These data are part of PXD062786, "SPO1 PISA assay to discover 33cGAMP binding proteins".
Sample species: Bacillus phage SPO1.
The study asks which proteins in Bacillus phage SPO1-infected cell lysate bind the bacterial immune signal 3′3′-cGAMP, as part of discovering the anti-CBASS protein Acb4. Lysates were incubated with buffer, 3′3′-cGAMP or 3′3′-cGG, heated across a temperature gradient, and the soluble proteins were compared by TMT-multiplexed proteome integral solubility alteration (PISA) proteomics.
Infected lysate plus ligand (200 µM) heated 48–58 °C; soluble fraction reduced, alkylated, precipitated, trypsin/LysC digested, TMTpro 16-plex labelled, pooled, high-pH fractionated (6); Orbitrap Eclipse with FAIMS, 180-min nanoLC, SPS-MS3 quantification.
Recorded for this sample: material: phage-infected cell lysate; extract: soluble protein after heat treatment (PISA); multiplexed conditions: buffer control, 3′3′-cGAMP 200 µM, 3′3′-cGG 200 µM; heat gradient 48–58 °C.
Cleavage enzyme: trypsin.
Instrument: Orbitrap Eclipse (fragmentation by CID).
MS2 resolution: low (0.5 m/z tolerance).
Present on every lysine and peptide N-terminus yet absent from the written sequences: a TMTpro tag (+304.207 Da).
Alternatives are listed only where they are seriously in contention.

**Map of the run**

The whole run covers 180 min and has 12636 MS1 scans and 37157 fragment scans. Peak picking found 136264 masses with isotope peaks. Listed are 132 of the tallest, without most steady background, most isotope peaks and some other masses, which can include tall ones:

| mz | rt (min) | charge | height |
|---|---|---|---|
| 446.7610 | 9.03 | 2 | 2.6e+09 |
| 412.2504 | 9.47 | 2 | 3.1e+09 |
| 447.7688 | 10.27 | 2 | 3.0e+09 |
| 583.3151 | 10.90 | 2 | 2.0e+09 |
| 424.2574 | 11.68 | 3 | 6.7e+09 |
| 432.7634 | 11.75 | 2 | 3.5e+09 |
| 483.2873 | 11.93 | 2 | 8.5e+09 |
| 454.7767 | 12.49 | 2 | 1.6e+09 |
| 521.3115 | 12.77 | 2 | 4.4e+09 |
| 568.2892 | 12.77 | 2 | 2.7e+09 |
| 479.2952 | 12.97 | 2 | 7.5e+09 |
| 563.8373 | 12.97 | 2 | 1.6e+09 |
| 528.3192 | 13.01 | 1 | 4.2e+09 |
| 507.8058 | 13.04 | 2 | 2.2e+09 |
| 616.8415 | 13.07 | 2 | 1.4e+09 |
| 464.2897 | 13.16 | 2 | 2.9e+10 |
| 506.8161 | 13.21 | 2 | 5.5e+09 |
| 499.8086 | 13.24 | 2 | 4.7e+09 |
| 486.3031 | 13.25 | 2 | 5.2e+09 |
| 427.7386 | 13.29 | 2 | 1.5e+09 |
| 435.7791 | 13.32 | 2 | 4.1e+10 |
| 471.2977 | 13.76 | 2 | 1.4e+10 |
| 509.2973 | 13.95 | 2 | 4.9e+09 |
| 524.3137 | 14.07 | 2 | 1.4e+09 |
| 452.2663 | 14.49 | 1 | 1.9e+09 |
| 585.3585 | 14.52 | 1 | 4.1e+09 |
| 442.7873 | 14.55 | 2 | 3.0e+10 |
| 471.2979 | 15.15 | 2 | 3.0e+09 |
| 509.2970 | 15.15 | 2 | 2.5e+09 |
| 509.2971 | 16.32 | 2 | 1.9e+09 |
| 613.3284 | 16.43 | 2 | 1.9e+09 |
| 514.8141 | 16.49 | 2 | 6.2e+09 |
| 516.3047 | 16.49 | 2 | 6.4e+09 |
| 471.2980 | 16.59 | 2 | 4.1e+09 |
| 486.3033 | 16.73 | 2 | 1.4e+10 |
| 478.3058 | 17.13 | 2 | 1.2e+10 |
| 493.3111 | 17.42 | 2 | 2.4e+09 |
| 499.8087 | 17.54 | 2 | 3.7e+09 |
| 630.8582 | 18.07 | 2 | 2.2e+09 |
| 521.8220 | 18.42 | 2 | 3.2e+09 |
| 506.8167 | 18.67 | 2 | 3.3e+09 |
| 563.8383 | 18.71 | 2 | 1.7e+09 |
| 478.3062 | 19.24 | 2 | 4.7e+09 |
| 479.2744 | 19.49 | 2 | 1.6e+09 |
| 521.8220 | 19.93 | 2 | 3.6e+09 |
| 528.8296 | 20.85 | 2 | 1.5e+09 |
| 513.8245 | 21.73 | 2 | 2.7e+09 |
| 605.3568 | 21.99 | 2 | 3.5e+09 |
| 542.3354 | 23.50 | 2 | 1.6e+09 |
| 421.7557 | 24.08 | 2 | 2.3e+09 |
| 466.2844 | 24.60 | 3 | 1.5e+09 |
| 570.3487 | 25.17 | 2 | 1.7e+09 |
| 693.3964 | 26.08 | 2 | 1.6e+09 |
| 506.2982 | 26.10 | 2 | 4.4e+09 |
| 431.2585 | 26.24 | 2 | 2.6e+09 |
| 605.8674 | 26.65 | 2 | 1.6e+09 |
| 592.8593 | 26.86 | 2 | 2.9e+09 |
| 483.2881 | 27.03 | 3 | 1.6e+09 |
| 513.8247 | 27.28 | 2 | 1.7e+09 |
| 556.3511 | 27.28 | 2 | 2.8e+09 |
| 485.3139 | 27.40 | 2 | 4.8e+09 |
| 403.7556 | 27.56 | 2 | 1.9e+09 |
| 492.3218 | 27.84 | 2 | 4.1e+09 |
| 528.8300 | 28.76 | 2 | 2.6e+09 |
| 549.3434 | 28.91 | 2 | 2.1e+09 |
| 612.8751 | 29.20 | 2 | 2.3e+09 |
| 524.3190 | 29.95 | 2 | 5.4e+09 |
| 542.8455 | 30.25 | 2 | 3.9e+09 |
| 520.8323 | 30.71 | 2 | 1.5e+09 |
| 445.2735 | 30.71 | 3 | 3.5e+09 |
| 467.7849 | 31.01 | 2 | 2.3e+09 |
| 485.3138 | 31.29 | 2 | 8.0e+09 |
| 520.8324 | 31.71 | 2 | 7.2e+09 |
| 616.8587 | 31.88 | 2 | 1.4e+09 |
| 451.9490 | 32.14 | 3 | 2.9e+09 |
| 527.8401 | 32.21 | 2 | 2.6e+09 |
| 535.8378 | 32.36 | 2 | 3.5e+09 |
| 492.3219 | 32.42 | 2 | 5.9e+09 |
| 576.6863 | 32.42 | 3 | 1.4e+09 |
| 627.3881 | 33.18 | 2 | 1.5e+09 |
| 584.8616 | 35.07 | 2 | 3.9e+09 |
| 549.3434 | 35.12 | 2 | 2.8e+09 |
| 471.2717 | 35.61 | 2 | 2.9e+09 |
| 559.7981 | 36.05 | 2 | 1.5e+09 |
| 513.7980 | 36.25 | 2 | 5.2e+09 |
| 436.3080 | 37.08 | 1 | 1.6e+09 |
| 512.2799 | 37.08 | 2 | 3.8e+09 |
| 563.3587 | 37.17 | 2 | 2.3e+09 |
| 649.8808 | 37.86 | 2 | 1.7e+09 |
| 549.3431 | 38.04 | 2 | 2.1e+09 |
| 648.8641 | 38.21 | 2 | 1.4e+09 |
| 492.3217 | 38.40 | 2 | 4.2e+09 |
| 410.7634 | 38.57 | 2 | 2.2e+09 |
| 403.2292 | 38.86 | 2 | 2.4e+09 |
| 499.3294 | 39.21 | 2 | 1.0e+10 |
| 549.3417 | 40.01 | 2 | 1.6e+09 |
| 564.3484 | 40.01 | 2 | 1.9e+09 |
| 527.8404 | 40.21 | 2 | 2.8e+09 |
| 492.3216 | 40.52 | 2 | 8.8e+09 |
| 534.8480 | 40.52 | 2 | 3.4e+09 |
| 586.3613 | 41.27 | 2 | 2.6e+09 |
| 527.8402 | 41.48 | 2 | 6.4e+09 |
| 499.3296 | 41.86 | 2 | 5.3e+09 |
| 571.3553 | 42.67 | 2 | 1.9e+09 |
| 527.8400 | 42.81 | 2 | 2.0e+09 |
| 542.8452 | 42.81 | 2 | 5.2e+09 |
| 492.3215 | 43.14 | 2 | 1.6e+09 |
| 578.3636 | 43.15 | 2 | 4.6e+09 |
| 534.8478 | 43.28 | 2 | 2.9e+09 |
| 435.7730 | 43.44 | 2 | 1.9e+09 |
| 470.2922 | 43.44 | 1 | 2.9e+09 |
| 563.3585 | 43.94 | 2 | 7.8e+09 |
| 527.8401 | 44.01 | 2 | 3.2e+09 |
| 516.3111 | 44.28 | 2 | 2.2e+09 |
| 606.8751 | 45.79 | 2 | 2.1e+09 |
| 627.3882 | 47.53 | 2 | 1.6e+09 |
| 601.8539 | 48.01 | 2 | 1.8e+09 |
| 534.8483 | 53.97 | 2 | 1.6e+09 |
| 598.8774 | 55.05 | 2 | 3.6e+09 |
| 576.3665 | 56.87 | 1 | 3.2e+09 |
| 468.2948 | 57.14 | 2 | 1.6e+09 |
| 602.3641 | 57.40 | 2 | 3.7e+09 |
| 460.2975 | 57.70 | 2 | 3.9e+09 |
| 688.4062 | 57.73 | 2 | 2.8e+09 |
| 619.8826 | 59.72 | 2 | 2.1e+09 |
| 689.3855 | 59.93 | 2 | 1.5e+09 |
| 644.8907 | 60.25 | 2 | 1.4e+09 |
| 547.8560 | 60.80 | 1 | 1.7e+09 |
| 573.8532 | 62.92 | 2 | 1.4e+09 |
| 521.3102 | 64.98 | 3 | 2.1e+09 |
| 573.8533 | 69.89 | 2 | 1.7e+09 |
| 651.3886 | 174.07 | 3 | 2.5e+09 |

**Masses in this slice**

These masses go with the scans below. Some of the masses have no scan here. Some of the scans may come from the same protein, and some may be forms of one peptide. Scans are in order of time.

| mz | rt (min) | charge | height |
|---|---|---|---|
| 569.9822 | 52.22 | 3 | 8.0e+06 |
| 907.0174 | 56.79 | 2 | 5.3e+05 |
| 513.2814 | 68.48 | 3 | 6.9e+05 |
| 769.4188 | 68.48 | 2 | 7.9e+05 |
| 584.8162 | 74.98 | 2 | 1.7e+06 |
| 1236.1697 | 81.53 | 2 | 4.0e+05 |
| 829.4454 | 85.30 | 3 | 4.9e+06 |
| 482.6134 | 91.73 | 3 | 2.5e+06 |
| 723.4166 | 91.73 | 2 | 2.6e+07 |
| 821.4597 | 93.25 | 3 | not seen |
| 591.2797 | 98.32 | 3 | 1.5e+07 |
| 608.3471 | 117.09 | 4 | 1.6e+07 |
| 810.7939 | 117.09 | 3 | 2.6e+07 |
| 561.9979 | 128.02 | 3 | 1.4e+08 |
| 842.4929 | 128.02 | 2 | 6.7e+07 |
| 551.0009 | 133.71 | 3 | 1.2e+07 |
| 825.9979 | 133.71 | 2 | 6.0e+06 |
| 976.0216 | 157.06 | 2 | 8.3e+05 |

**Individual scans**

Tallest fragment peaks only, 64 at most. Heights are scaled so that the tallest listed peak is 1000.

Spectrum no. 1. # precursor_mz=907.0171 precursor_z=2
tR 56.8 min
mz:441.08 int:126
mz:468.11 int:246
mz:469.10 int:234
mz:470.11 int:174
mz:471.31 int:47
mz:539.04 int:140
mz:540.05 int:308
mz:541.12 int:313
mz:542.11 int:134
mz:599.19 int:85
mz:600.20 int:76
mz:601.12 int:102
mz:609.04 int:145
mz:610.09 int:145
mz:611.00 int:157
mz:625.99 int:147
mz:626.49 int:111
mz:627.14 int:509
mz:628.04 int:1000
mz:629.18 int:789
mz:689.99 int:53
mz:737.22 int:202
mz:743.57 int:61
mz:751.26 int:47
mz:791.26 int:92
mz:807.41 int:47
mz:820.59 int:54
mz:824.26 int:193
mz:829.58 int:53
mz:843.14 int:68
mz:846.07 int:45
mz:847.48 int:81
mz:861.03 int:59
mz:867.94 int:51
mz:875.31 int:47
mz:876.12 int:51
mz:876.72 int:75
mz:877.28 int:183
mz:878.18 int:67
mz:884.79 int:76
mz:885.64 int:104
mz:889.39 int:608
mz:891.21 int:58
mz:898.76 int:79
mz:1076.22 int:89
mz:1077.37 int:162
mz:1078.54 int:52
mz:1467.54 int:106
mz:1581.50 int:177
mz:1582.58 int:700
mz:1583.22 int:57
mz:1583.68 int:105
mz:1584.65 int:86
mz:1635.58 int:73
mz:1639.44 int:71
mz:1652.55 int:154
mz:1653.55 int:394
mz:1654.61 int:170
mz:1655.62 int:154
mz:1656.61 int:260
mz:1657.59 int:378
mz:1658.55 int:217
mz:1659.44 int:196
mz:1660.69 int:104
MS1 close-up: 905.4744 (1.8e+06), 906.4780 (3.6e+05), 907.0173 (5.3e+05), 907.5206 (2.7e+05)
Peptide call: KGETVTLEDGR
Assignment confidence: probable
Labelled peaks:
mz:441.08 int:126 = unknown
mz:468.11 int:246 = unknown
mz:469.10 int:234 = unknown
mz:470.11 int:174 = unknown
mz:471.31 int:47 = unknown
mz:539.04 int:140 = y10++
mz:540.05 int:308 = unknown
mz:541.12 int:313 = unknown
mz:542.11 int:134 = unknown
mz:599.19 int:85 = unknown
mz:600.20 int:76 = unknown
mz:601.12 int:102 = unknown
mz:609.04 int:145 = unknown
mz:610.09 int:145 = unknown
mz:611.00 int:157 = unknown
mz:625.99 int:147 = unknown
mz:626.49 int:111 = unknown
mz:627.14 int:509 = unknown
mz:628.04 int:1000 = unknown
mz:629.18 int:789 = unknown
mz:689.99 int:53 = unknown
mz:737.22 int:202 = unknown
mz:743.57 int:61 = unknown
mz:751.26 int:47 = unknown
mz:791.26 int:92 = unknown
mz:807.41 int:47 = unknown
mz:820.59 int:54 = unknown
mz:824.26 int:193 = unknown
mz:829.58 int:53 = unknown
mz:843.14 int:68 = unknown
mz:846.07 int:45 = unknown
mz:847.48 int:81 = unknown
mz:861.03 int:59 = unknown
mz:867.94 int:51 = unknown
mz:875.31 int:47 = unknown
mz:876.12 int:51 = unknown
mz:876.72 int:75 = unknown
mz:877.28 int:183 = unknown
mz:878.18 int:67 = unknown
mz:884.79 int:76 = unknown
mz:885.64 int:104 = unknown
mz:889.39 int:608 = unknown
mz:891.21 int:58 = unknown
mz:898.76 int:79 = unknown
mz:1076.22 int:89 = unknown
mz:1077.37 int:162 = unknown
mz:1078.54 int:52 = unknown
mz:1467.54 int:106 = unknown
mz:1581.50 int:177 = unknown
mz:1582.58 int:700 = unknown
mz:1583.22 int:57 = unknown
mz:1583.68 int:105 = unknown
mz:1584.65 int:86 = unknown
mz:1635.58 int:73 = unknown
mz:1639.44 int:71 = unknown
mz:1652.55 int:154 = unknown
mz:1653.55 int:394 = unknown
mz:1654.61 int:170 = unknown
mz:1655.62 int:154 = unknown
mz:1656.61 int:260 = unknown
mz:1657.59 int:378 = unknown
mz:1658.55 int:217 = unknown
mz:1659.44 int:196 = unknown
mz:1660.69 int:104 = unknown

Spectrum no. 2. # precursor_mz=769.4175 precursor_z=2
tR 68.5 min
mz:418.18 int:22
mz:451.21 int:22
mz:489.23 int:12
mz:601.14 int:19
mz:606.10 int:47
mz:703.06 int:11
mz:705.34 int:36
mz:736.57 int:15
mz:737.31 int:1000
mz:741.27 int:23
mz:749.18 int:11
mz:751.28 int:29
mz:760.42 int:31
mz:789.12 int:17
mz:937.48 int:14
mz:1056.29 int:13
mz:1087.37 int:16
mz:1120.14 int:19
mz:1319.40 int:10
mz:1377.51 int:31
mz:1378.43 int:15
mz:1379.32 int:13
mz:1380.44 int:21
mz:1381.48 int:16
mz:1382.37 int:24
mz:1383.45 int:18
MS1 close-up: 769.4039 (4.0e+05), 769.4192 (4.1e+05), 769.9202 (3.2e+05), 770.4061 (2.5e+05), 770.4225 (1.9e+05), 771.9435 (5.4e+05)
Peptide call: LAAM(+15.99)TEALNQR
Assignment confidence: probable
Labelled peaks:
mz:418.18 int:22 = b1
mz:451.21 int:22 = unknown
mz:489.23 int:12 = unknown
mz:601.14 int:19 = unknown
mz:606.10 int:47 = unknown
mz:703.06 int:11 = unknown
mz:705.34 int:36 = unknown
mz:736.57 int:15 = unknown
mz:737.31 int:1000 = unknown
mz:741.27 int:23 = unknown
mz:749.18 int:11 = unknown
mz:751.28 int:29 = unknown
mz:760.42 int:31 = prec-H2O++
mz:789.12 int:17 = unknown
mz:937.48 int:14 = b6
mz:1056.29 int:13 = unknown
mz:1087.37 int:16 = unknown
mz:1120.14 int:19 = unknown
mz:1319.40 int:10 = unknown
mz:1377.51 int:31 = unknown
mz:1378.43 int:15 = unknown
mz:1379.32 int:13 = unknown
mz:1380.44 int:21 = unknown
mz:1381.48 int:16 = unknown
mz:1382.37 int:24 = unknown
mz:1383.45 int:18 = unknown

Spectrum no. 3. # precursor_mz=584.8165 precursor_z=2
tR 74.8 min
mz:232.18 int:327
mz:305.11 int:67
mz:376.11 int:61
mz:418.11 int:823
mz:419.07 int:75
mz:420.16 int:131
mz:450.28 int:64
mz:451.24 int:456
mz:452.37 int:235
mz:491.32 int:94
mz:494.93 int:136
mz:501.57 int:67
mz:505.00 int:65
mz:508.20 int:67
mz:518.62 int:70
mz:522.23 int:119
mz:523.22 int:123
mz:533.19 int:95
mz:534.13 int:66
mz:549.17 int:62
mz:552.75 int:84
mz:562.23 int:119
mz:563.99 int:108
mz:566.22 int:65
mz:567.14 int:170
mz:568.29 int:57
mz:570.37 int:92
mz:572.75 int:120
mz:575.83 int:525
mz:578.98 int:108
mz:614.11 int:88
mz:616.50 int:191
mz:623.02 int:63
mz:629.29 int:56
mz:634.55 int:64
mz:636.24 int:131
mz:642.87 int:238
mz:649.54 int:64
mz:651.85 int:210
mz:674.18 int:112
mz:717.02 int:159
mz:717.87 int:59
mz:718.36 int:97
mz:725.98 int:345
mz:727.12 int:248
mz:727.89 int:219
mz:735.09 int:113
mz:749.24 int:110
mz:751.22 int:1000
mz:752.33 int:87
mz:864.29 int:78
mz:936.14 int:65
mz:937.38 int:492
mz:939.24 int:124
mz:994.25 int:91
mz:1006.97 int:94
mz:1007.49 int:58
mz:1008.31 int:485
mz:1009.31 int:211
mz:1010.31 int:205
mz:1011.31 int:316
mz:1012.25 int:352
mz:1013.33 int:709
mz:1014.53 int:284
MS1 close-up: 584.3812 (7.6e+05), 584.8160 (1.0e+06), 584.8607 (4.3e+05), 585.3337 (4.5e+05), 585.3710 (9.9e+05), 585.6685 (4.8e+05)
Peptide call: FALDGEGR
Assignment confidence: confident
Labelled peaks:
mz:232.18 int:327 = y2
mz:305.11 int:67 = unknown
mz:376.11 int:61 = unknown
mz:418.11 int:823 = y4
mz:419.07 int:75 = y4 M+1
mz:420.16 int:131 = unknown
mz:450.28 int:64 = unknown
mz:451.24 int:456 = unknown
mz:452.37 int:235 = unknown
mz:491.32 int:94 = unknown
mz:494.93 int:136 = unknown
mz:501.57 int:67 = unknown
mz:505.00 int:65 = unknown
mz:508.20 int:67 = unknown
mz:518.62 int:70 = unknown
mz:522.23 int:119 = unknown
mz:523.22 int:123 = b2
mz:533.19 int:95 = y5
mz:534.13 int:66 = unknown
mz:549.17 int:62 = unknown
mz:552.75 int:84 = unknown
mz:562.23 int:119 = unknown
mz:563.99 int:108 = unknown
mz:566.22 int:65 = unknown
mz:567.14 int:170 = unknown
mz:568.29 int:57 = unknown
mz:570.37 int:92 = unknown
mz:572.75 int:120 = unknown
mz:575.83 int:525 = prec-H2O++
mz:578.98 int:108 = unknown
mz:614.11 int:88 = unknown
mz:616.50 int:191 = unknown
mz:623.02 int:63 = unknown
mz:629.29 int:56 = y6-NH3
mz:634.55 int:64 = unknown
mz:636.24 int:131 = b3
mz:642.87 int:238 = unknown
mz:649.54 int:64 = unknown
mz:651.85 int:210 = unknown
mz:674.18 int:112 = unknown
mz:717.02 int:159 = y7
mz:717.87 int:59 = y7 M+1
mz:718.36 int:97 = unknown
mz:725.98 int:345 = unknown
mz:727.12 int:248 = unknown
mz:727.89 int:219 = unknown
mz:735.09 int:113 = unknown
mz:749.24 int:110 = unknown
mz:751.22 int:1000 = b4
mz:752.33 int:87 = b4 M+1
mz:864.29 int:78 = unknown
mz:936.14 int:65 = unknown
mz:937.38 int:492 = b6
mz:939.24 int:124 = unknown
mz:994.25 int:91 = b7
mz:1006.97 int:94 = unknown
mz:1007.49 int:58 = unknown
mz:1008.31 int:485 = unknown
mz:1009.31 int:211 = unknown
mz:1010.31 int:205 = unknown
mz:1011.31 int:316 = unknown
mz:1012.25 int:352 = unknown
mz:1013.33 int:709 = unknown
mz:1014.53 int:284 = unknown

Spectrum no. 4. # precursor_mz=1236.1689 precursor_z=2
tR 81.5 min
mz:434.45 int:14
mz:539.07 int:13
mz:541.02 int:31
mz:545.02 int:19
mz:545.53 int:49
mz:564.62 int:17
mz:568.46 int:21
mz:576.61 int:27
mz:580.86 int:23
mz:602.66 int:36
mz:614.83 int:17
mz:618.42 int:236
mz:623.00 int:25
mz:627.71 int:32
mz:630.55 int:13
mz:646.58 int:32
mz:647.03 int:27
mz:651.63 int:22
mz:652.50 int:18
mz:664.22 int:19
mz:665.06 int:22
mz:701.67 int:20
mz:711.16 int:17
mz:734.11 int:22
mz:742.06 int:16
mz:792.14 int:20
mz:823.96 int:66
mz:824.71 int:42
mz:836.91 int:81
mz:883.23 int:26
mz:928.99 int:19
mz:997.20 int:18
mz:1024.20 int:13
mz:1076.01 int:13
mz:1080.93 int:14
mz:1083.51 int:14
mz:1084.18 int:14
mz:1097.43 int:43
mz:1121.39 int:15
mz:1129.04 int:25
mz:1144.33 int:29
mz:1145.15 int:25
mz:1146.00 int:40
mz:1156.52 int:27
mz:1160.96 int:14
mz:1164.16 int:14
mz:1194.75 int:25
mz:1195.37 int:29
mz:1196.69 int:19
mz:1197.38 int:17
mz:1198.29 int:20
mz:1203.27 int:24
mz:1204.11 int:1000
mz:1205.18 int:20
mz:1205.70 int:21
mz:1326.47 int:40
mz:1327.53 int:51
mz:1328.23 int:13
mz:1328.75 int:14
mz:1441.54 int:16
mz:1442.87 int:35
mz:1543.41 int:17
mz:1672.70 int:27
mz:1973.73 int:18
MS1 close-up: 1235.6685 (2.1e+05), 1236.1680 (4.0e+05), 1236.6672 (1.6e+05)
Peptide call: EM(+15.99)FAETDETVNKK with an M+1 precursor
Assignment confidence: possible
Runners-up: EM(+15.99)FAETDETVN(+0.98)KK - unlikely
Labelled peaks for the leading candidate:
mz:434.45 int:14 = unknown
mz:539.07 int:13 = unknown
mz:541.02 int:31 = unknown
mz:545.02 int:19 = unknown
mz:545.53 int:49 = unknown
mz:564.62 int:17 = unknown
mz:568.46 int:21 = unknown
mz:576.61 int:27 = unknown
mz:580.86 int:23 = b2
mz:602.66 int:36 = unknown
mz:614.83 int:17 = unknown
mz:618.42 int:236 = unknown
mz:623.00 int:25 = unknown
mz:627.71 int:32 = unknown
mz:630.55 int:13 = unknown
mz:646.58 int:32 = unknown
mz:647.03 int:27 = unknown
mz:651.63 int:22 = unknown
mz:652.50 int:18 = unknown
mz:664.22 int:19 = unknown
mz:665.06 int:22 = unknown
mz:701.67 int:20 = unknown
mz:711.16 int:17 = unknown
mz:734.11 int:22 = unknown
mz:742.06 int:16 = unknown
mz:792.14 int:20 = unknown
mz:823.96 int:66 = unknown
mz:824.71 int:42 = unknown
mz:836.91 int:81 = y9++
mz:883.23 int:26 = y2
mz:928.99 int:19 = unknown
mz:997.20 int:18 = unknown
mz:1024.20 int:13 = unknown
mz:1076.01 int:13 = unknown
mz:1080.93 int:14 = unknown
mz:1083.51 int:14 = unknown
mz:1084.18 int:14 = unknown
mz:1097.43 int:43 = unknown
mz:1121.39 int:15 = unknown
mz:1129.04 int:25 = unknown
mz:1144.33 int:29 = b7
mz:1145.15 int:25 = b7 M+1
mz:1146.00 int:40 = unknown
mz:1156.52 int:27 = unknown
mz:1160.96 int:14 = unknown
mz:1164.16 int:14 = unknown
mz:1194.75 int:25 = unknown
mz:1195.37 int:29 = unknown
mz:1196.69 int:19 = unknown
mz:1197.38 int:17 = unknown
mz:1198.29 int:20 = unknown
mz:1203.27 int:24 = unknown
mz:1204.11 int:1000 = unknown
mz:1205.18 int:20 = unknown
mz:1205.70 int:21 = unknown
mz:1326.47 int:40 = y6
mz:1327.53 int:51 = unknown
mz:1328.23 int:13 = unknown
mz:1328.75 int:14 = unknown
mz:1441.54 int:16 = unknown
mz:1442.87 int:35 = unknown
mz:1543.41 int:17 = unknown
mz:1672.70 int:27 = unknown
mz:1973.73 int:18 = unknown

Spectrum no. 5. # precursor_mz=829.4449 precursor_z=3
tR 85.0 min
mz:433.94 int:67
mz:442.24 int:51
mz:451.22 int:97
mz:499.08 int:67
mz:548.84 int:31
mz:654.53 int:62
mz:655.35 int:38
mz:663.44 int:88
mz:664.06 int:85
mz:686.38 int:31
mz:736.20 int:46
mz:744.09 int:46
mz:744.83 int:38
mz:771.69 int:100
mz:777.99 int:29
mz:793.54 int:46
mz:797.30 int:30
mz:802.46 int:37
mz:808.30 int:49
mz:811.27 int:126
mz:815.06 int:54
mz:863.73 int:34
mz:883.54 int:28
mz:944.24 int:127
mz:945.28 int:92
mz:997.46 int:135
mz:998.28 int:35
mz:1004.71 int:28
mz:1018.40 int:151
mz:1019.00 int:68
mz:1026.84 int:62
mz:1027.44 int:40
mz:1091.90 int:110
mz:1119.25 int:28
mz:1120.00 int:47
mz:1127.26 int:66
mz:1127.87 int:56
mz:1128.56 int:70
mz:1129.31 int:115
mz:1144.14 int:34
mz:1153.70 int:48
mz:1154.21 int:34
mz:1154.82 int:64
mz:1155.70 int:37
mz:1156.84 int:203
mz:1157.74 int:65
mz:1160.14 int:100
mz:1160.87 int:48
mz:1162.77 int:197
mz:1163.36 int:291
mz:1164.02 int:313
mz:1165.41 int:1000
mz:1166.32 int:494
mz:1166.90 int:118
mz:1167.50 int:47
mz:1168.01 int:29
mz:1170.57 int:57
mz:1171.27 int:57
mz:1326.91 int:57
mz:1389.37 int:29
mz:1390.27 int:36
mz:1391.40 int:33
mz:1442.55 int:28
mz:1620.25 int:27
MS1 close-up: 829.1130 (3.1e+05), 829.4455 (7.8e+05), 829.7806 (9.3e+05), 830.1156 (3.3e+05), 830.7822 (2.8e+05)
Peptide call: EM(+31.99)FAETDETVNKK
Assignment confidence: probable
Labelled peaks:
mz:433.94 int:67 = unknown
mz:442.24 int:51 = y2++
mz:451.22 int:97 = y1
mz:499.08 int:67 = unknown
mz:548.84 int:31 = y4++
mz:654.53 int:62 = unknown
mz:655.35 int:38 = unknown
mz:663.44 int:88 = unknown
mz:664.06 int:85 = y6++
mz:686.38 int:31 = unknown
mz:736.20 int:46 = b10-H2O++
mz:744.09 int:46 = b3
mz:744.83 int:38 = unknown
mz:771.69 int:100 = y8++
mz:777.99 int:29 = unknown
mz:793.54 int:46 = unknown
mz:797.30 int:30 = b4-H2O
mz:802.46 int:37 = unknown
mz:808.30 int:49 = unknown
mz:811.27 int:126 = unknown
mz:815.06 int:54 = b4
mz:863.73 int:34 = unknown
mz:883.54 int:28 = y2
mz:944.24 int:127 = b5
mz:945.28 int:92 = unknown
mz:997.46 int:135 = y3
mz:998.28 int:35 = y3 M+1
mz:1004.71 int:28 = unknown
mz:1018.40 int:151 = unknown
mz:1019.00 int:68 = unknown
mz:1026.84 int:62 = y12++
mz:1027.44 int:40 = unknown
mz:1091.90 int:110 = unknown
mz:1119.25 int:28 = unknown
mz:1120.00 int:47 = unknown
mz:1127.26 int:66 = unknown
mz:1127.87 int:56 = unknown
mz:1128.56 int:70 = unknown
mz:1129.31 int:115 = unknown
mz:1144.14 int:34 = unknown
mz:1153.70 int:48 = unknown
mz:1154.21 int:34 = unknown
mz:1154.82 int:64 = unknown
mz:1155.70 int:37 = unknown
mz:1156.84 int:203 = unknown
mz:1157.74 int:65 = unknown
mz:1160.14 int:100 = b7
mz:1160.87 int:48 = unknown
mz:1162.77 int:197 = unknown
mz:1163.36 int:291 = unknown
mz:1164.02 int:313 = unknown
mz:1165.41 int:1000 = unknown
mz:1166.32 int:494 = unknown
mz:1166.90 int:118 = unknown
mz:1167.50 int:47 = unknown
mz:1168.01 int:29 = unknown
mz:1170.57 int:57 = unknown
mz:1171.27 int:57 = unknown
mz:1326.91 int:57 = unknown
mz:1389.37 int:29 = unknown
mz:1390.27 int:36 = b9
mz:1391.40 int:33 = b9 M+1
mz:1442.55 int:28 = unknown
mz:1620.25 int:27 = unknown

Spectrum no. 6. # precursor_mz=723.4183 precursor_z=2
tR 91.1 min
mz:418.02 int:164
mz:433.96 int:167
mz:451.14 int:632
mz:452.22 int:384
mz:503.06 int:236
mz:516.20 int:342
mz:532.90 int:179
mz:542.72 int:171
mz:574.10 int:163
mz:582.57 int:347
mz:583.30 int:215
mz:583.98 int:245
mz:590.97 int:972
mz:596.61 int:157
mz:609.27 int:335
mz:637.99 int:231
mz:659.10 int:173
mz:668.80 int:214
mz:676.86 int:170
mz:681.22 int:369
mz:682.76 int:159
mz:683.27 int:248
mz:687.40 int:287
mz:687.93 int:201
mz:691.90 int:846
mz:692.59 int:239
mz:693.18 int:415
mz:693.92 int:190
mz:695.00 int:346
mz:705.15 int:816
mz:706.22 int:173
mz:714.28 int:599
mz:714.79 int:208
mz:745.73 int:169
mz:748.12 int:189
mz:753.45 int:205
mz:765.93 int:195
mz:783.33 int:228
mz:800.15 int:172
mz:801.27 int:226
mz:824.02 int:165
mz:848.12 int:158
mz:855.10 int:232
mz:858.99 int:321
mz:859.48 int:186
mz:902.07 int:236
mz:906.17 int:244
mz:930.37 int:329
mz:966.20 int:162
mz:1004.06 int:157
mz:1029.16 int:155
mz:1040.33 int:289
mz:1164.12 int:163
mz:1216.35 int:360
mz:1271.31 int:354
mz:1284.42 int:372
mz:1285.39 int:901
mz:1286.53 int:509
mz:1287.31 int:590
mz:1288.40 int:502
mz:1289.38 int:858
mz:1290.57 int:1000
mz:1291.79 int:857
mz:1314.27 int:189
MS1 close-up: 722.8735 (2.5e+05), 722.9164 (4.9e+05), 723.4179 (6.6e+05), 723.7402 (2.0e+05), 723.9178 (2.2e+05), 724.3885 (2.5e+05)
Peptide call: TGQPLEVIER
Assignment confidence: probable
Labelled peaks:
mz:418.02 int:164 = unknown
mz:433.96 int:167 = unknown
mz:451.14 int:632 = unknown
mz:452.22 int:384 = unknown
mz:503.06 int:236 = unknown
mz:516.20 int:342 = y4
mz:532.90 int:179 = unknown
mz:542.72 int:171 = unknown
mz:574.10 int:163 = b3-NH3
mz:582.57 int:347 = unknown
mz:583.30 int:215 = unknown
mz:583.98 int:245 = unknown
mz:590.97 int:972 = b3
mz:596.61 int:157 = unknown
mz:609.27 int:335 = unknown
mz:637.99 int:231 = unknown
mz:659.10 int:173 = unknown
mz:668.80 int:214 = unknown
mz:676.86 int:170 = unknown
mz:681.22 int:369 = unknown
mz:682.76 int:159 = unknown
mz:683.27 int:248 = unknown
mz:687.40 int:287 = unknown
mz:687.93 int:201 = unknown
mz:691.90 int:846 = unknown
mz:692.59 int:239 = unknown
mz:693.18 int:415 = unknown
mz:693.92 int:190 = unknown
mz:695.00 int:346 = unknown
mz:705.15 int:816 = unknown
mz:706.22 int:173 = unknown
mz:714.28 int:599 = prec-H2O++
mz:714.79 int:208 = unknown
mz:745.73 int:169 = unknown
mz:748.12 int:189 = unknown
mz:753.45 int:205 = unknown
mz:765.93 int:195 = unknown
mz:783.33 int:228 = b5-H2O
mz:800.15 int:172 = unknown
mz:801.27 int:226 = b5
mz:824.02 int:165 = unknown
mz:848.12 int:158 = unknown
mz:855.10 int:232 = y7
mz:858.99 int:321 = unknown
mz:859.48 int:186 = unknown
mz:902.07 int:236 = unknown
mz:906.17 int:244 = unknown
mz:930.37 int:329 = b6
mz:966.20 int:162 = unknown
mz:1004.06 int:157 = unknown
mz:1029.16 int:155 = unknown
mz:1040.33 int:289 = y9
mz:1164.12 int:163 = unknown
mz:1216.35 int:360 = unknown
mz:1271.31 int:354 = unknown
mz:1284.42 int:372 = unknown
mz:1285.39 int:901 = unknown
mz:1286.53 int:509 = unknown
mz:1287.31 int:590 = unknown
mz:1288.40 int:502 = unknown
mz:1289.38 int:858 = unknown
mz:1290.57 int:1000 = unknown
mz:1291.79 int:857 = unknown
mz:1314.27 int:189 = unknown

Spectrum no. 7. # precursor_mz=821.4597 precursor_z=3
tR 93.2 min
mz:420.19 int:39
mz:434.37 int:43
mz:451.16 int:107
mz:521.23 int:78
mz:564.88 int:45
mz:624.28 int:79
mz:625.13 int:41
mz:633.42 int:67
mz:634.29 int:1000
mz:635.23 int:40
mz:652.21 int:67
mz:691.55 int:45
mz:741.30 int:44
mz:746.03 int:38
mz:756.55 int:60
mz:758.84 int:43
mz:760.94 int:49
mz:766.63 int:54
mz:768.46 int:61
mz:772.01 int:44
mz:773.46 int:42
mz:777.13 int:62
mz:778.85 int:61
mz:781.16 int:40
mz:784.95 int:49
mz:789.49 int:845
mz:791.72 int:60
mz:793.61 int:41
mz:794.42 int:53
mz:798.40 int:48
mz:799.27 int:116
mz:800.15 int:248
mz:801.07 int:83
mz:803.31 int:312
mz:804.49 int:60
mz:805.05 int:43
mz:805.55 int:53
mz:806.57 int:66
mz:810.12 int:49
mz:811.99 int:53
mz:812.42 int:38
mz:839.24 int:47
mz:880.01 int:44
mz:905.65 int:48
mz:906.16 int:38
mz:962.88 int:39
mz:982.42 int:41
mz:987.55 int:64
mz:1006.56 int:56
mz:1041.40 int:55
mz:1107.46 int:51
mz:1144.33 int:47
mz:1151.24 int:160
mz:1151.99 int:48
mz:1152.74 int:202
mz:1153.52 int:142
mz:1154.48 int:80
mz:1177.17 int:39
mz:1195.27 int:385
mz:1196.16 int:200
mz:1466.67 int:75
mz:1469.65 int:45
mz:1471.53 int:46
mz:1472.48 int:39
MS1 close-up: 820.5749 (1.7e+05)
Peptide call: EW(+31.99)VEVTDPETGKK
Assignment confidence: probable
Labelled peaks:
mz:420.19 int:39 = unknown
mz:434.37 int:43 = unknown
mz:451.16 int:107 = y1
mz:521.23 int:78 = unknown
mz:564.88 int:45 = unknown
mz:624.28 int:79 = a2
mz:625.13 int:41 = unknown
mz:633.42 int:67 = unknown
mz:634.29 int:1000 = y6++
mz:635.23 int:40 = unknown
mz:652.21 int:67 = b2
mz:691.55 int:45 = unknown
mz:741.30 int:44 = unknown
mz:746.03 int:38 = unknown
mz:756.55 int:60 = unknown
mz:758.84 int:43 = unknown
mz:760.94 int:49 = unknown
mz:766.63 int:54 = unknown
mz:768.46 int:61 = unknown
mz:772.01 int:44 = unknown
mz:773.46 int:42 = unknown
mz:777.13 int:62 = unknown
mz:778.85 int:61 = unknown
mz:781.16 int:40 = unknown
mz:784.95 int:49 = unknown
mz:789.49 int:845 = unknown
mz:791.72 int:60 = unknown
mz:793.61 int:41 = unknown
mz:794.42 int:53 = unknown
mz:798.40 int:48 = unknown
mz:799.27 int:116 = unknown
mz:800.15 int:248 = unknown
mz:801.07 int:83 = unknown
mz:803.31 int:312 = unknown
mz:804.49 int:60 = unknown
mz:805.05 int:43 = unknown
mz:805.55 int:53 = unknown
mz:806.57 int:66 = unknown
mz:810.12 int:49 = unknown
mz:811.99 int:53 = unknown
mz:812.42 int:38 = unknown
mz:839.24 int:47 = unknown
mz:880.01 int:44 = unknown
mz:905.65 int:48 = unknown
mz:906.16 int:38 = unknown
mz:962.88 int:39 = unknown
mz:982.42 int:41 = unknown
mz:987.55 int:64 = unknown
mz:1006.56 int:56 = unknown
mz:1041.40 int:55 = unknown
mz:1107.46 int:51 = unknown
mz:1144.33 int:47 = unknown
mz:1151.24 int:160 = unknown
mz:1151.99 int:48 = unknown
mz:1152.74 int:202 = y5-H2O
mz:1153.52 int:142 = unknown
mz:1154.48 int:80 = unknown
mz:1177.17 int:39 = unknown
mz:1195.27 int:385 = b7
mz:1196.16 int:200 = b7 M+1
mz:1466.67 int:75 = unknown
mz:1469.65 int:45 = unknown
mz:1471.53 int:46 = unknown
mz:1472.48 int:39 = unknown

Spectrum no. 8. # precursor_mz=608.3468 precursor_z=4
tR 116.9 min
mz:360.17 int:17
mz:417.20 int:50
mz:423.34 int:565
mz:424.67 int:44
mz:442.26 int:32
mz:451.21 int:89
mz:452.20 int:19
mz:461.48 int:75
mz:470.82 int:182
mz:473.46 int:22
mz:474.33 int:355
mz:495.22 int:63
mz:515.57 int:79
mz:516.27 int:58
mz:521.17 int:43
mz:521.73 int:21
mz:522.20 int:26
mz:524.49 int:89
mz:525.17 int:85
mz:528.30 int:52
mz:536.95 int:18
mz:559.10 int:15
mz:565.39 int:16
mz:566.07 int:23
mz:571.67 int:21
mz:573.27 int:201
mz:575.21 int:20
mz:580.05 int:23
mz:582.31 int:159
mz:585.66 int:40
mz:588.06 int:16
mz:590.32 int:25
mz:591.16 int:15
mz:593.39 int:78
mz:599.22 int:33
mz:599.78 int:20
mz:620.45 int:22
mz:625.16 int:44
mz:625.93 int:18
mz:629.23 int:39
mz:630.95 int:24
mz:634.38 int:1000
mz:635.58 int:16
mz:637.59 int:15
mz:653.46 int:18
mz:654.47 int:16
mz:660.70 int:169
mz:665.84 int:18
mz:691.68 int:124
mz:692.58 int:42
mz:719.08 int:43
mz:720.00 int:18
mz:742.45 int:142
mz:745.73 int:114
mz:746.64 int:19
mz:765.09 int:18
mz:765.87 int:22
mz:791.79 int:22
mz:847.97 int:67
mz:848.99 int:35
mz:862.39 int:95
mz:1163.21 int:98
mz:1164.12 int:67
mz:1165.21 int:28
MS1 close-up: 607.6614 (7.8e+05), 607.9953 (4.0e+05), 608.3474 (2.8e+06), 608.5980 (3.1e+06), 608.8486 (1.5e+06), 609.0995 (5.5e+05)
Against scan 7, the neutral mass is about 32.00 Da lighter. Shared peaks include scan 7's y1 and y6++. Moved by the same mass: scan 7's b7 to 1163.21.
Peptide call: EWVEVTDPETGKK
Assignment confidence: confident
Labelled peaks:
mz:360.17 int:17 = unknown
mz:417.20 int:50 = unknown
mz:423.34 int:565 = y6+++
mz:424.67 int:44 = unknown
mz:442.26 int:32 = unknown
mz:451.21 int:89 = y1
mz:452.20 int:19 = y1 M+1
mz:461.48 int:75 = unknown
mz:470.82 int:182 = y3++
mz:473.46 int:22 = unknown
mz:474.33 int:355 = b5++
mz:495.22 int:63 = unknown
mz:515.57 int:79 = unknown
mz:516.27 int:58 = unknown
mz:521.17 int:43 = y4++
mz:521.73 int:21 = unknown
mz:522.20 int:26 = unknown
mz:524.49 int:89 = b6++
mz:525.17 int:85 = unknown
mz:528.30 int:52 = unknown
mz:536.95 int:18 = unknown
mz:559.10 int:15 = unknown
mz:565.39 int:16 = unknown
mz:566.07 int:23 = unknown
mz:571.67 int:21 = unknown
mz:573.27 int:201 = b7-H2O++
mz:575.21 int:20 = unknown
mz:580.05 int:23 = unknown
mz:582.31 int:159 = b7++
mz:585.66 int:40 = y5++
mz:588.06 int:16 = unknown
mz:590.32 int:25 = unknown
mz:591.16 int:15 = unknown
mz:593.39 int:78 = unknown
mz:599.22 int:33 = unknown
mz:599.78 int:20 = unknown
mz:620.45 int:22 = unknown
mz:625.16 int:44 = unknown
mz:625.93 int:18 = unknown
mz:629.23 int:39 = unknown
mz:630.95 int:24 = unknown
mz:634.38 int:1000 = y6++
mz:635.58 int:16 = unknown
mz:637.59 int:15 = unknown
mz:653.46 int:18 = unknown
mz:654.47 int:16 = unknown
mz:660.70 int:169 = unknown
mz:665.84 int:18 = unknown
mz:691.68 int:124 = y7++
mz:692.58 int:42 = unknown
mz:719.08 int:43 = b3
mz:720.00 int:18 = b3 M+1
mz:742.45 int:142 = y8++
mz:745.73 int:114 = b10++
mz:746.64 int:19 = unknown
mz:765.09 int:18 = unknown
mz:765.87 int:22 = unknown
mz:791.79 int:22 = y9++
mz:847.97 int:67 = unknown
mz:848.99 int:35 = unknown
mz:862.39 int:95 = unknown
mz:1163.21 int:98 = b7
mz:1164.12 int:67 = b7 M+1
mz:1165.21 int:28 = unknown

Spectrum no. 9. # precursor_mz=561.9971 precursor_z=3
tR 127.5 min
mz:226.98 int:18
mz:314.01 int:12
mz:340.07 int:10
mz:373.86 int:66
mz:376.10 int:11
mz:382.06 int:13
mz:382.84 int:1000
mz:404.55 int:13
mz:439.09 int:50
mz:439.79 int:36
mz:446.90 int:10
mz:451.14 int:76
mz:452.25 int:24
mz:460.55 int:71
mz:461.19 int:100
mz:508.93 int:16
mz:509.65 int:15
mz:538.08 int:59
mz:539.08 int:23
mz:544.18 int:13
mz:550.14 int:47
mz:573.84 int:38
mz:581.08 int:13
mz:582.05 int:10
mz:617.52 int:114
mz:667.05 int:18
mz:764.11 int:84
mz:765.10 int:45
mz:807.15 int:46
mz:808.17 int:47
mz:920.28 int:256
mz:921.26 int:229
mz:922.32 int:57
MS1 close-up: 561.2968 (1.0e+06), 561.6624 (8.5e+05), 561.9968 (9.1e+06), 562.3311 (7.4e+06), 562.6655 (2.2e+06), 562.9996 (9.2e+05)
Peptide call: LYPELPESK
Assignment confidence: confident
Labelled peaks:
mz:226.98 int:18 = unknown
mz:314.01 int:12 = unknown
mz:340.07 int:10 = unknown
mz:373.86 int:66 = unknown
mz:376.10 int:11 = unknown
mz:382.06 int:13 = unknown
mz:382.84 int:1000 = y4++
mz:404.55 int:13 = unknown
mz:439.09 int:50 = y5++
mz:439.79 int:36 = unknown
mz:446.90 int:10 = unknown
mz:451.14 int:76 = y1
mz:452.25 int:24 = y1 M+1
mz:460.55 int:71 = unknown
mz:461.19 int:100 = b5++
mz:508.93 int:16 = unknown
mz:509.65 int:15 = unknown
mz:538.08 int:59 = y2
mz:539.08 int:23 = y2 M+1
mz:544.18 int:13 = unknown
mz:550.14 int:47 = unknown
mz:573.84 int:38 = b7++
mz:581.08 int:13 = unknown
mz:582.05 int:10 = unknown
mz:617.52 int:114 = b8++
mz:667.05 int:18 = unknown
mz:764.11 int:84 = y4
mz:765.10 int:45 = y4 M+1
mz:807.15 int:46 = b4
mz:808.17 int:47 = unknown
mz:920.28 int:256 = b5
mz:921.26 int:229 = unknown
mz:922.32 int:57 = unknown

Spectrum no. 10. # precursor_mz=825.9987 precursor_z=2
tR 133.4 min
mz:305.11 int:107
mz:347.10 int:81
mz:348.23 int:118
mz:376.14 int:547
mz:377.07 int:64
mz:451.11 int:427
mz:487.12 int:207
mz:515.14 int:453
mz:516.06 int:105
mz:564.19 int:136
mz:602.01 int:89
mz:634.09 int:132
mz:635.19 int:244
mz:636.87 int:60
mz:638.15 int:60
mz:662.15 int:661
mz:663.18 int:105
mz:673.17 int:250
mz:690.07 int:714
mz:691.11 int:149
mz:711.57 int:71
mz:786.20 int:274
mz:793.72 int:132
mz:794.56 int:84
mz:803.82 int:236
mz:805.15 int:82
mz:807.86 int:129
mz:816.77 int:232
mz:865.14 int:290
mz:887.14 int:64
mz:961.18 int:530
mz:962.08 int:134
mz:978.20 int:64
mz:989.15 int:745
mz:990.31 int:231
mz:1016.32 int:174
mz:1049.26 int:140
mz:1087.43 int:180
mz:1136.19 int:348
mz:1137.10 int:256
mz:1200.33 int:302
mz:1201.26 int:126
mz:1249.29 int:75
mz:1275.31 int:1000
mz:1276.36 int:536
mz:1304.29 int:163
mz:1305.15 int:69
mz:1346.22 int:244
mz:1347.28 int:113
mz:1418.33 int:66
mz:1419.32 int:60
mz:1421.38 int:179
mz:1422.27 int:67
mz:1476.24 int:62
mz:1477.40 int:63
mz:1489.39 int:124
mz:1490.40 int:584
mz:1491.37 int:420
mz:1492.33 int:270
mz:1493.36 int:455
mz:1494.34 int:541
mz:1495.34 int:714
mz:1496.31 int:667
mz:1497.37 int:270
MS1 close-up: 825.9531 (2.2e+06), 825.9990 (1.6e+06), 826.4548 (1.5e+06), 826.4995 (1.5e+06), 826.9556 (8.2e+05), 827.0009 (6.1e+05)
Peptide call: APEAITEALK
Assignment confidence: confident
Labelled peaks:
mz:305.11 int:107 = unknown
mz:347.10 int:81 = unknown
mz:348.23 int:118 = unknown
mz:376.14 int:547 = b1
mz:377.07 int:64 = b1 M+1
mz:451.11 int:427 = y1
mz:487.12 int:207 = unknown
mz:515.14 int:453 = unknown
mz:516.06 int:105 = unknown
mz:564.19 int:136 = y2
mz:602.01 int:89 = b3
mz:634.09 int:132 = unknown
mz:635.19 int:244 = y3
mz:636.87 int:60 = unknown
mz:638.15 int:60 = y9++
mz:662.15 int:661 = unknown
mz:663.18 int:105 = unknown
mz:673.17 int:250 = b4
mz:690.07 int:714 = unknown
mz:691.11 int:149 = unknown
mz:711.57 int:71 = unknown
mz:786.20 int:274 = b5
mz:793.72 int:132 = unknown
mz:794.56 int:84 = unknown
mz:803.82 int:236 = unknown
mz:805.15 int:82 = unknown
mz:807.86 int:129 = unknown
mz:816.77 int:232 = prec-H2O++
mz:865.14 int:290 = y5
mz:887.14 int:64 = b6
mz:961.18 int:530 = unknown
mz:962.08 int:134 = unknown
mz:978.20 int:64 = y6
mz:989.15 int:745 = unknown
mz:990.31 int:231 = unknown
mz:1016.32 int:174 = b7
mz:1049.26 int:140 = y7
mz:1087.43 int:180 = b8
mz:1136.19 int:348 = unknown
mz:1137.10 int:256 = unknown
mz:1200.33 int:302 = b9
mz:1201.26 int:126 = b9 M+1
mz:1249.29 int:75 = unknown
mz:1275.31 int:1000 = y9
mz:1276.36 int:536 = y9 M+1
mz:1304.29 int:163 = unknown
mz:1305.15 int:69 = unknown
mz:1346.22 int:244 = unknown
mz:1347.28 int:113 = unknown
mz:1418.33 int:66 = unknown
mz:1419.32 int:60 = unknown
mz:1421.38 int:179 = unknown
mz:1422.27 int:67 = unknown
mz:1476.24 int:62 = unknown
mz:1477.40 int:63 = unknown
mz:1489.39 int:124 = unknown
mz:1490.40 int:584 = unknown
mz:1491.37 int:420 = unknown
mz:1492.33 int:270 = unknown
mz:1493.36 int:455 = unknown
mz:1494.34 int:541 = unknown
mz:1495.34 int:714 = unknown
mz:1496.31 int:667 = unknown
mz:1497.37 int:270 = unknown

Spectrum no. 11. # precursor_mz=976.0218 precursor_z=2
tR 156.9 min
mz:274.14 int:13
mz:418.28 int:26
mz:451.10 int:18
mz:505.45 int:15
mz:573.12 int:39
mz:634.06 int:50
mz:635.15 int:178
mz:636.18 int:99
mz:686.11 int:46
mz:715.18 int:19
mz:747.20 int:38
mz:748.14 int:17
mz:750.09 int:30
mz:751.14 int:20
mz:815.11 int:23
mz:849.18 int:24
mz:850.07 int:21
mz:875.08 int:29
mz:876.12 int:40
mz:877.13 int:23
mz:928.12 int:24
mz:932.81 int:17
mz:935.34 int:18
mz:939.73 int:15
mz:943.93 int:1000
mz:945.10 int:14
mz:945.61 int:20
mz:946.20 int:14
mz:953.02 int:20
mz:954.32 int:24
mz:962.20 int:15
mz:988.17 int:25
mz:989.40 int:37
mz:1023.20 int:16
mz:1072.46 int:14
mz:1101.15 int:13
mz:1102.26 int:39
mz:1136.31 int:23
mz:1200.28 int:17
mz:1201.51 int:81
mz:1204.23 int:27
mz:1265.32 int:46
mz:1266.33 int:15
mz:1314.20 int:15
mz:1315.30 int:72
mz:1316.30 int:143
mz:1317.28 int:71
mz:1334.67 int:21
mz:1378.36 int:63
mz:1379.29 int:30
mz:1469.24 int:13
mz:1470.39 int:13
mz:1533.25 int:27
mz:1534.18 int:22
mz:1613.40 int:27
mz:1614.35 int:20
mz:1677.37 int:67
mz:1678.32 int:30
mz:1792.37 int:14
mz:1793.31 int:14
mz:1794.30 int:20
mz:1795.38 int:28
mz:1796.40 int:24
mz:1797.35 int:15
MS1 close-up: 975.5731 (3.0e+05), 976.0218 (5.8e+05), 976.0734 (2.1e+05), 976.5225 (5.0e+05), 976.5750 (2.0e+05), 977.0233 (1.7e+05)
Peptide call: ISEIM(+15.99)EIELPSDVR
Assignment confidence: confident
Labelled peaks:
mz:274.14 int:13 = unknown
mz:418.28 int:26 = unknown
mz:451.10 int:18 = unknown
mz:505.45 int:15 = unknown
mz:573.12 int:39 = y5
mz:634.06 int:50 = b3
mz:635.15 int:178 = unknown
mz:636.18 int:99 = unknown
mz:686.11 int:46 = y6
mz:715.18 int:19 = unknown
mz:747.20 int:38 = b4
mz:748.14 int:17 = b4 M+1
mz:750.09 int:30 = unknown
mz:751.14 int:20 = unknown
mz:815.11 int:23 = y7
mz:849.18 int:24 = unknown
mz:850.07 int:21 = unknown
mz:875.08 int:29 = unknown
mz:876.12 int:40 = b5-H2O
mz:877.13 int:23 = b5-H2O M+1
mz:928.12 int:24 = y8
mz:932.81 int:17 = unknown
mz:935.34 int:18 = unknown
mz:939.73 int:15 = unknown
mz:943.93 int:1000 = unknown
mz:945.10 int:14 = unknown
mz:945.61 int:20 = unknown
mz:946.20 int:14 = unknown
mz:953.02 int:20 = unknown
mz:954.32 int:24 = unknown
mz:962.20 int:15 = unknown
mz:988.17 int:25 = unknown
mz:989.40 int:37 = unknown
mz:1023.20 int:16 = unknown
mz:1072.46 int:14 = unknown
mz:1101.15 int:13 = unknown
mz:1102.26 int:39 = unknown
mz:1136.31 int:23 = b7
mz:1200.28 int:17 = unknown
mz:1201.51 int:81 = unknown
mz:1204.23 int:27 = y10
mz:1265.32 int:46 = b8
mz:1266.33 int:15 = b8 M+1
mz:1314.20 int:15 = unknown
mz:1315.30 int:72 = unknown
mz:1316.30 int:143 = unknown
mz:1317.28 int:71 = unknown
mz:1334.67 int:21 = unknown
mz:1378.36 int:63 = b9
mz:1379.29 int:30 = b9 M+1
mz:1469.24 int:13 = unknown
mz:1470.39 int:13 = unknown
mz:1533.25 int:27 = y13
mz:1534.18 int:22 = y13 M+1
mz:1613.40 int:27 = unknown
mz:1614.35 int:20 = unknown
mz:1677.37 int:67 = b12
mz:1678.32 int:30 = b12 M+1
mz:1792.37 int:14 = unknown
mz:1793.31 int:14 = unknown
mz:1794.30 int:20 = unknown
mz:1795.38 int:28 = unknown
mz:1796.40 int:24 = unknown
mz:1797.35 int:15 = unknown

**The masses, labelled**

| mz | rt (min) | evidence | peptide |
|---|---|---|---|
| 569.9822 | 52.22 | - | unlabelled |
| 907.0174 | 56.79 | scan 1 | KGETVTLEDGR |
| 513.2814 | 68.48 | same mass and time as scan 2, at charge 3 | LAAM(+15.99)TEALNQR |
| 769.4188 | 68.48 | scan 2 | LAAM(+15.99)TEALNQR |
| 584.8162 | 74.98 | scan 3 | FALDGEGR |
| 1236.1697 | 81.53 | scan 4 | EM(+15.99)FAETDETVNKK with an M+1 precursor (uncertain) |
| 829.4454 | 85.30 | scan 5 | EM(+31.99)FAETDETVNKK |
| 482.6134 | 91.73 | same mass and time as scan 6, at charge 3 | TGQPLEVIER |
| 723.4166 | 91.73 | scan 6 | TGQPLEVIER |
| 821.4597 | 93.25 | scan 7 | EW(+31.99)VEVTDPETGKK |
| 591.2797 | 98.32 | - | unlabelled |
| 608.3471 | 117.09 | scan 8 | EWVEVTDPETGKK |
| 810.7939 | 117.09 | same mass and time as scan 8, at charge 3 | EWVEVTDPETGKK |
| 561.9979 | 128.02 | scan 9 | LYPELPESK |
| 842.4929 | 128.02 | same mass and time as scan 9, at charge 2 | LYPELPESK |
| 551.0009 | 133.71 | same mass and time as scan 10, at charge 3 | APEAITEALK |
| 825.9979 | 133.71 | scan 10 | APEAITEALK |
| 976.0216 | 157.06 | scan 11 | ISEIM(+15.99)EIELPSDVR |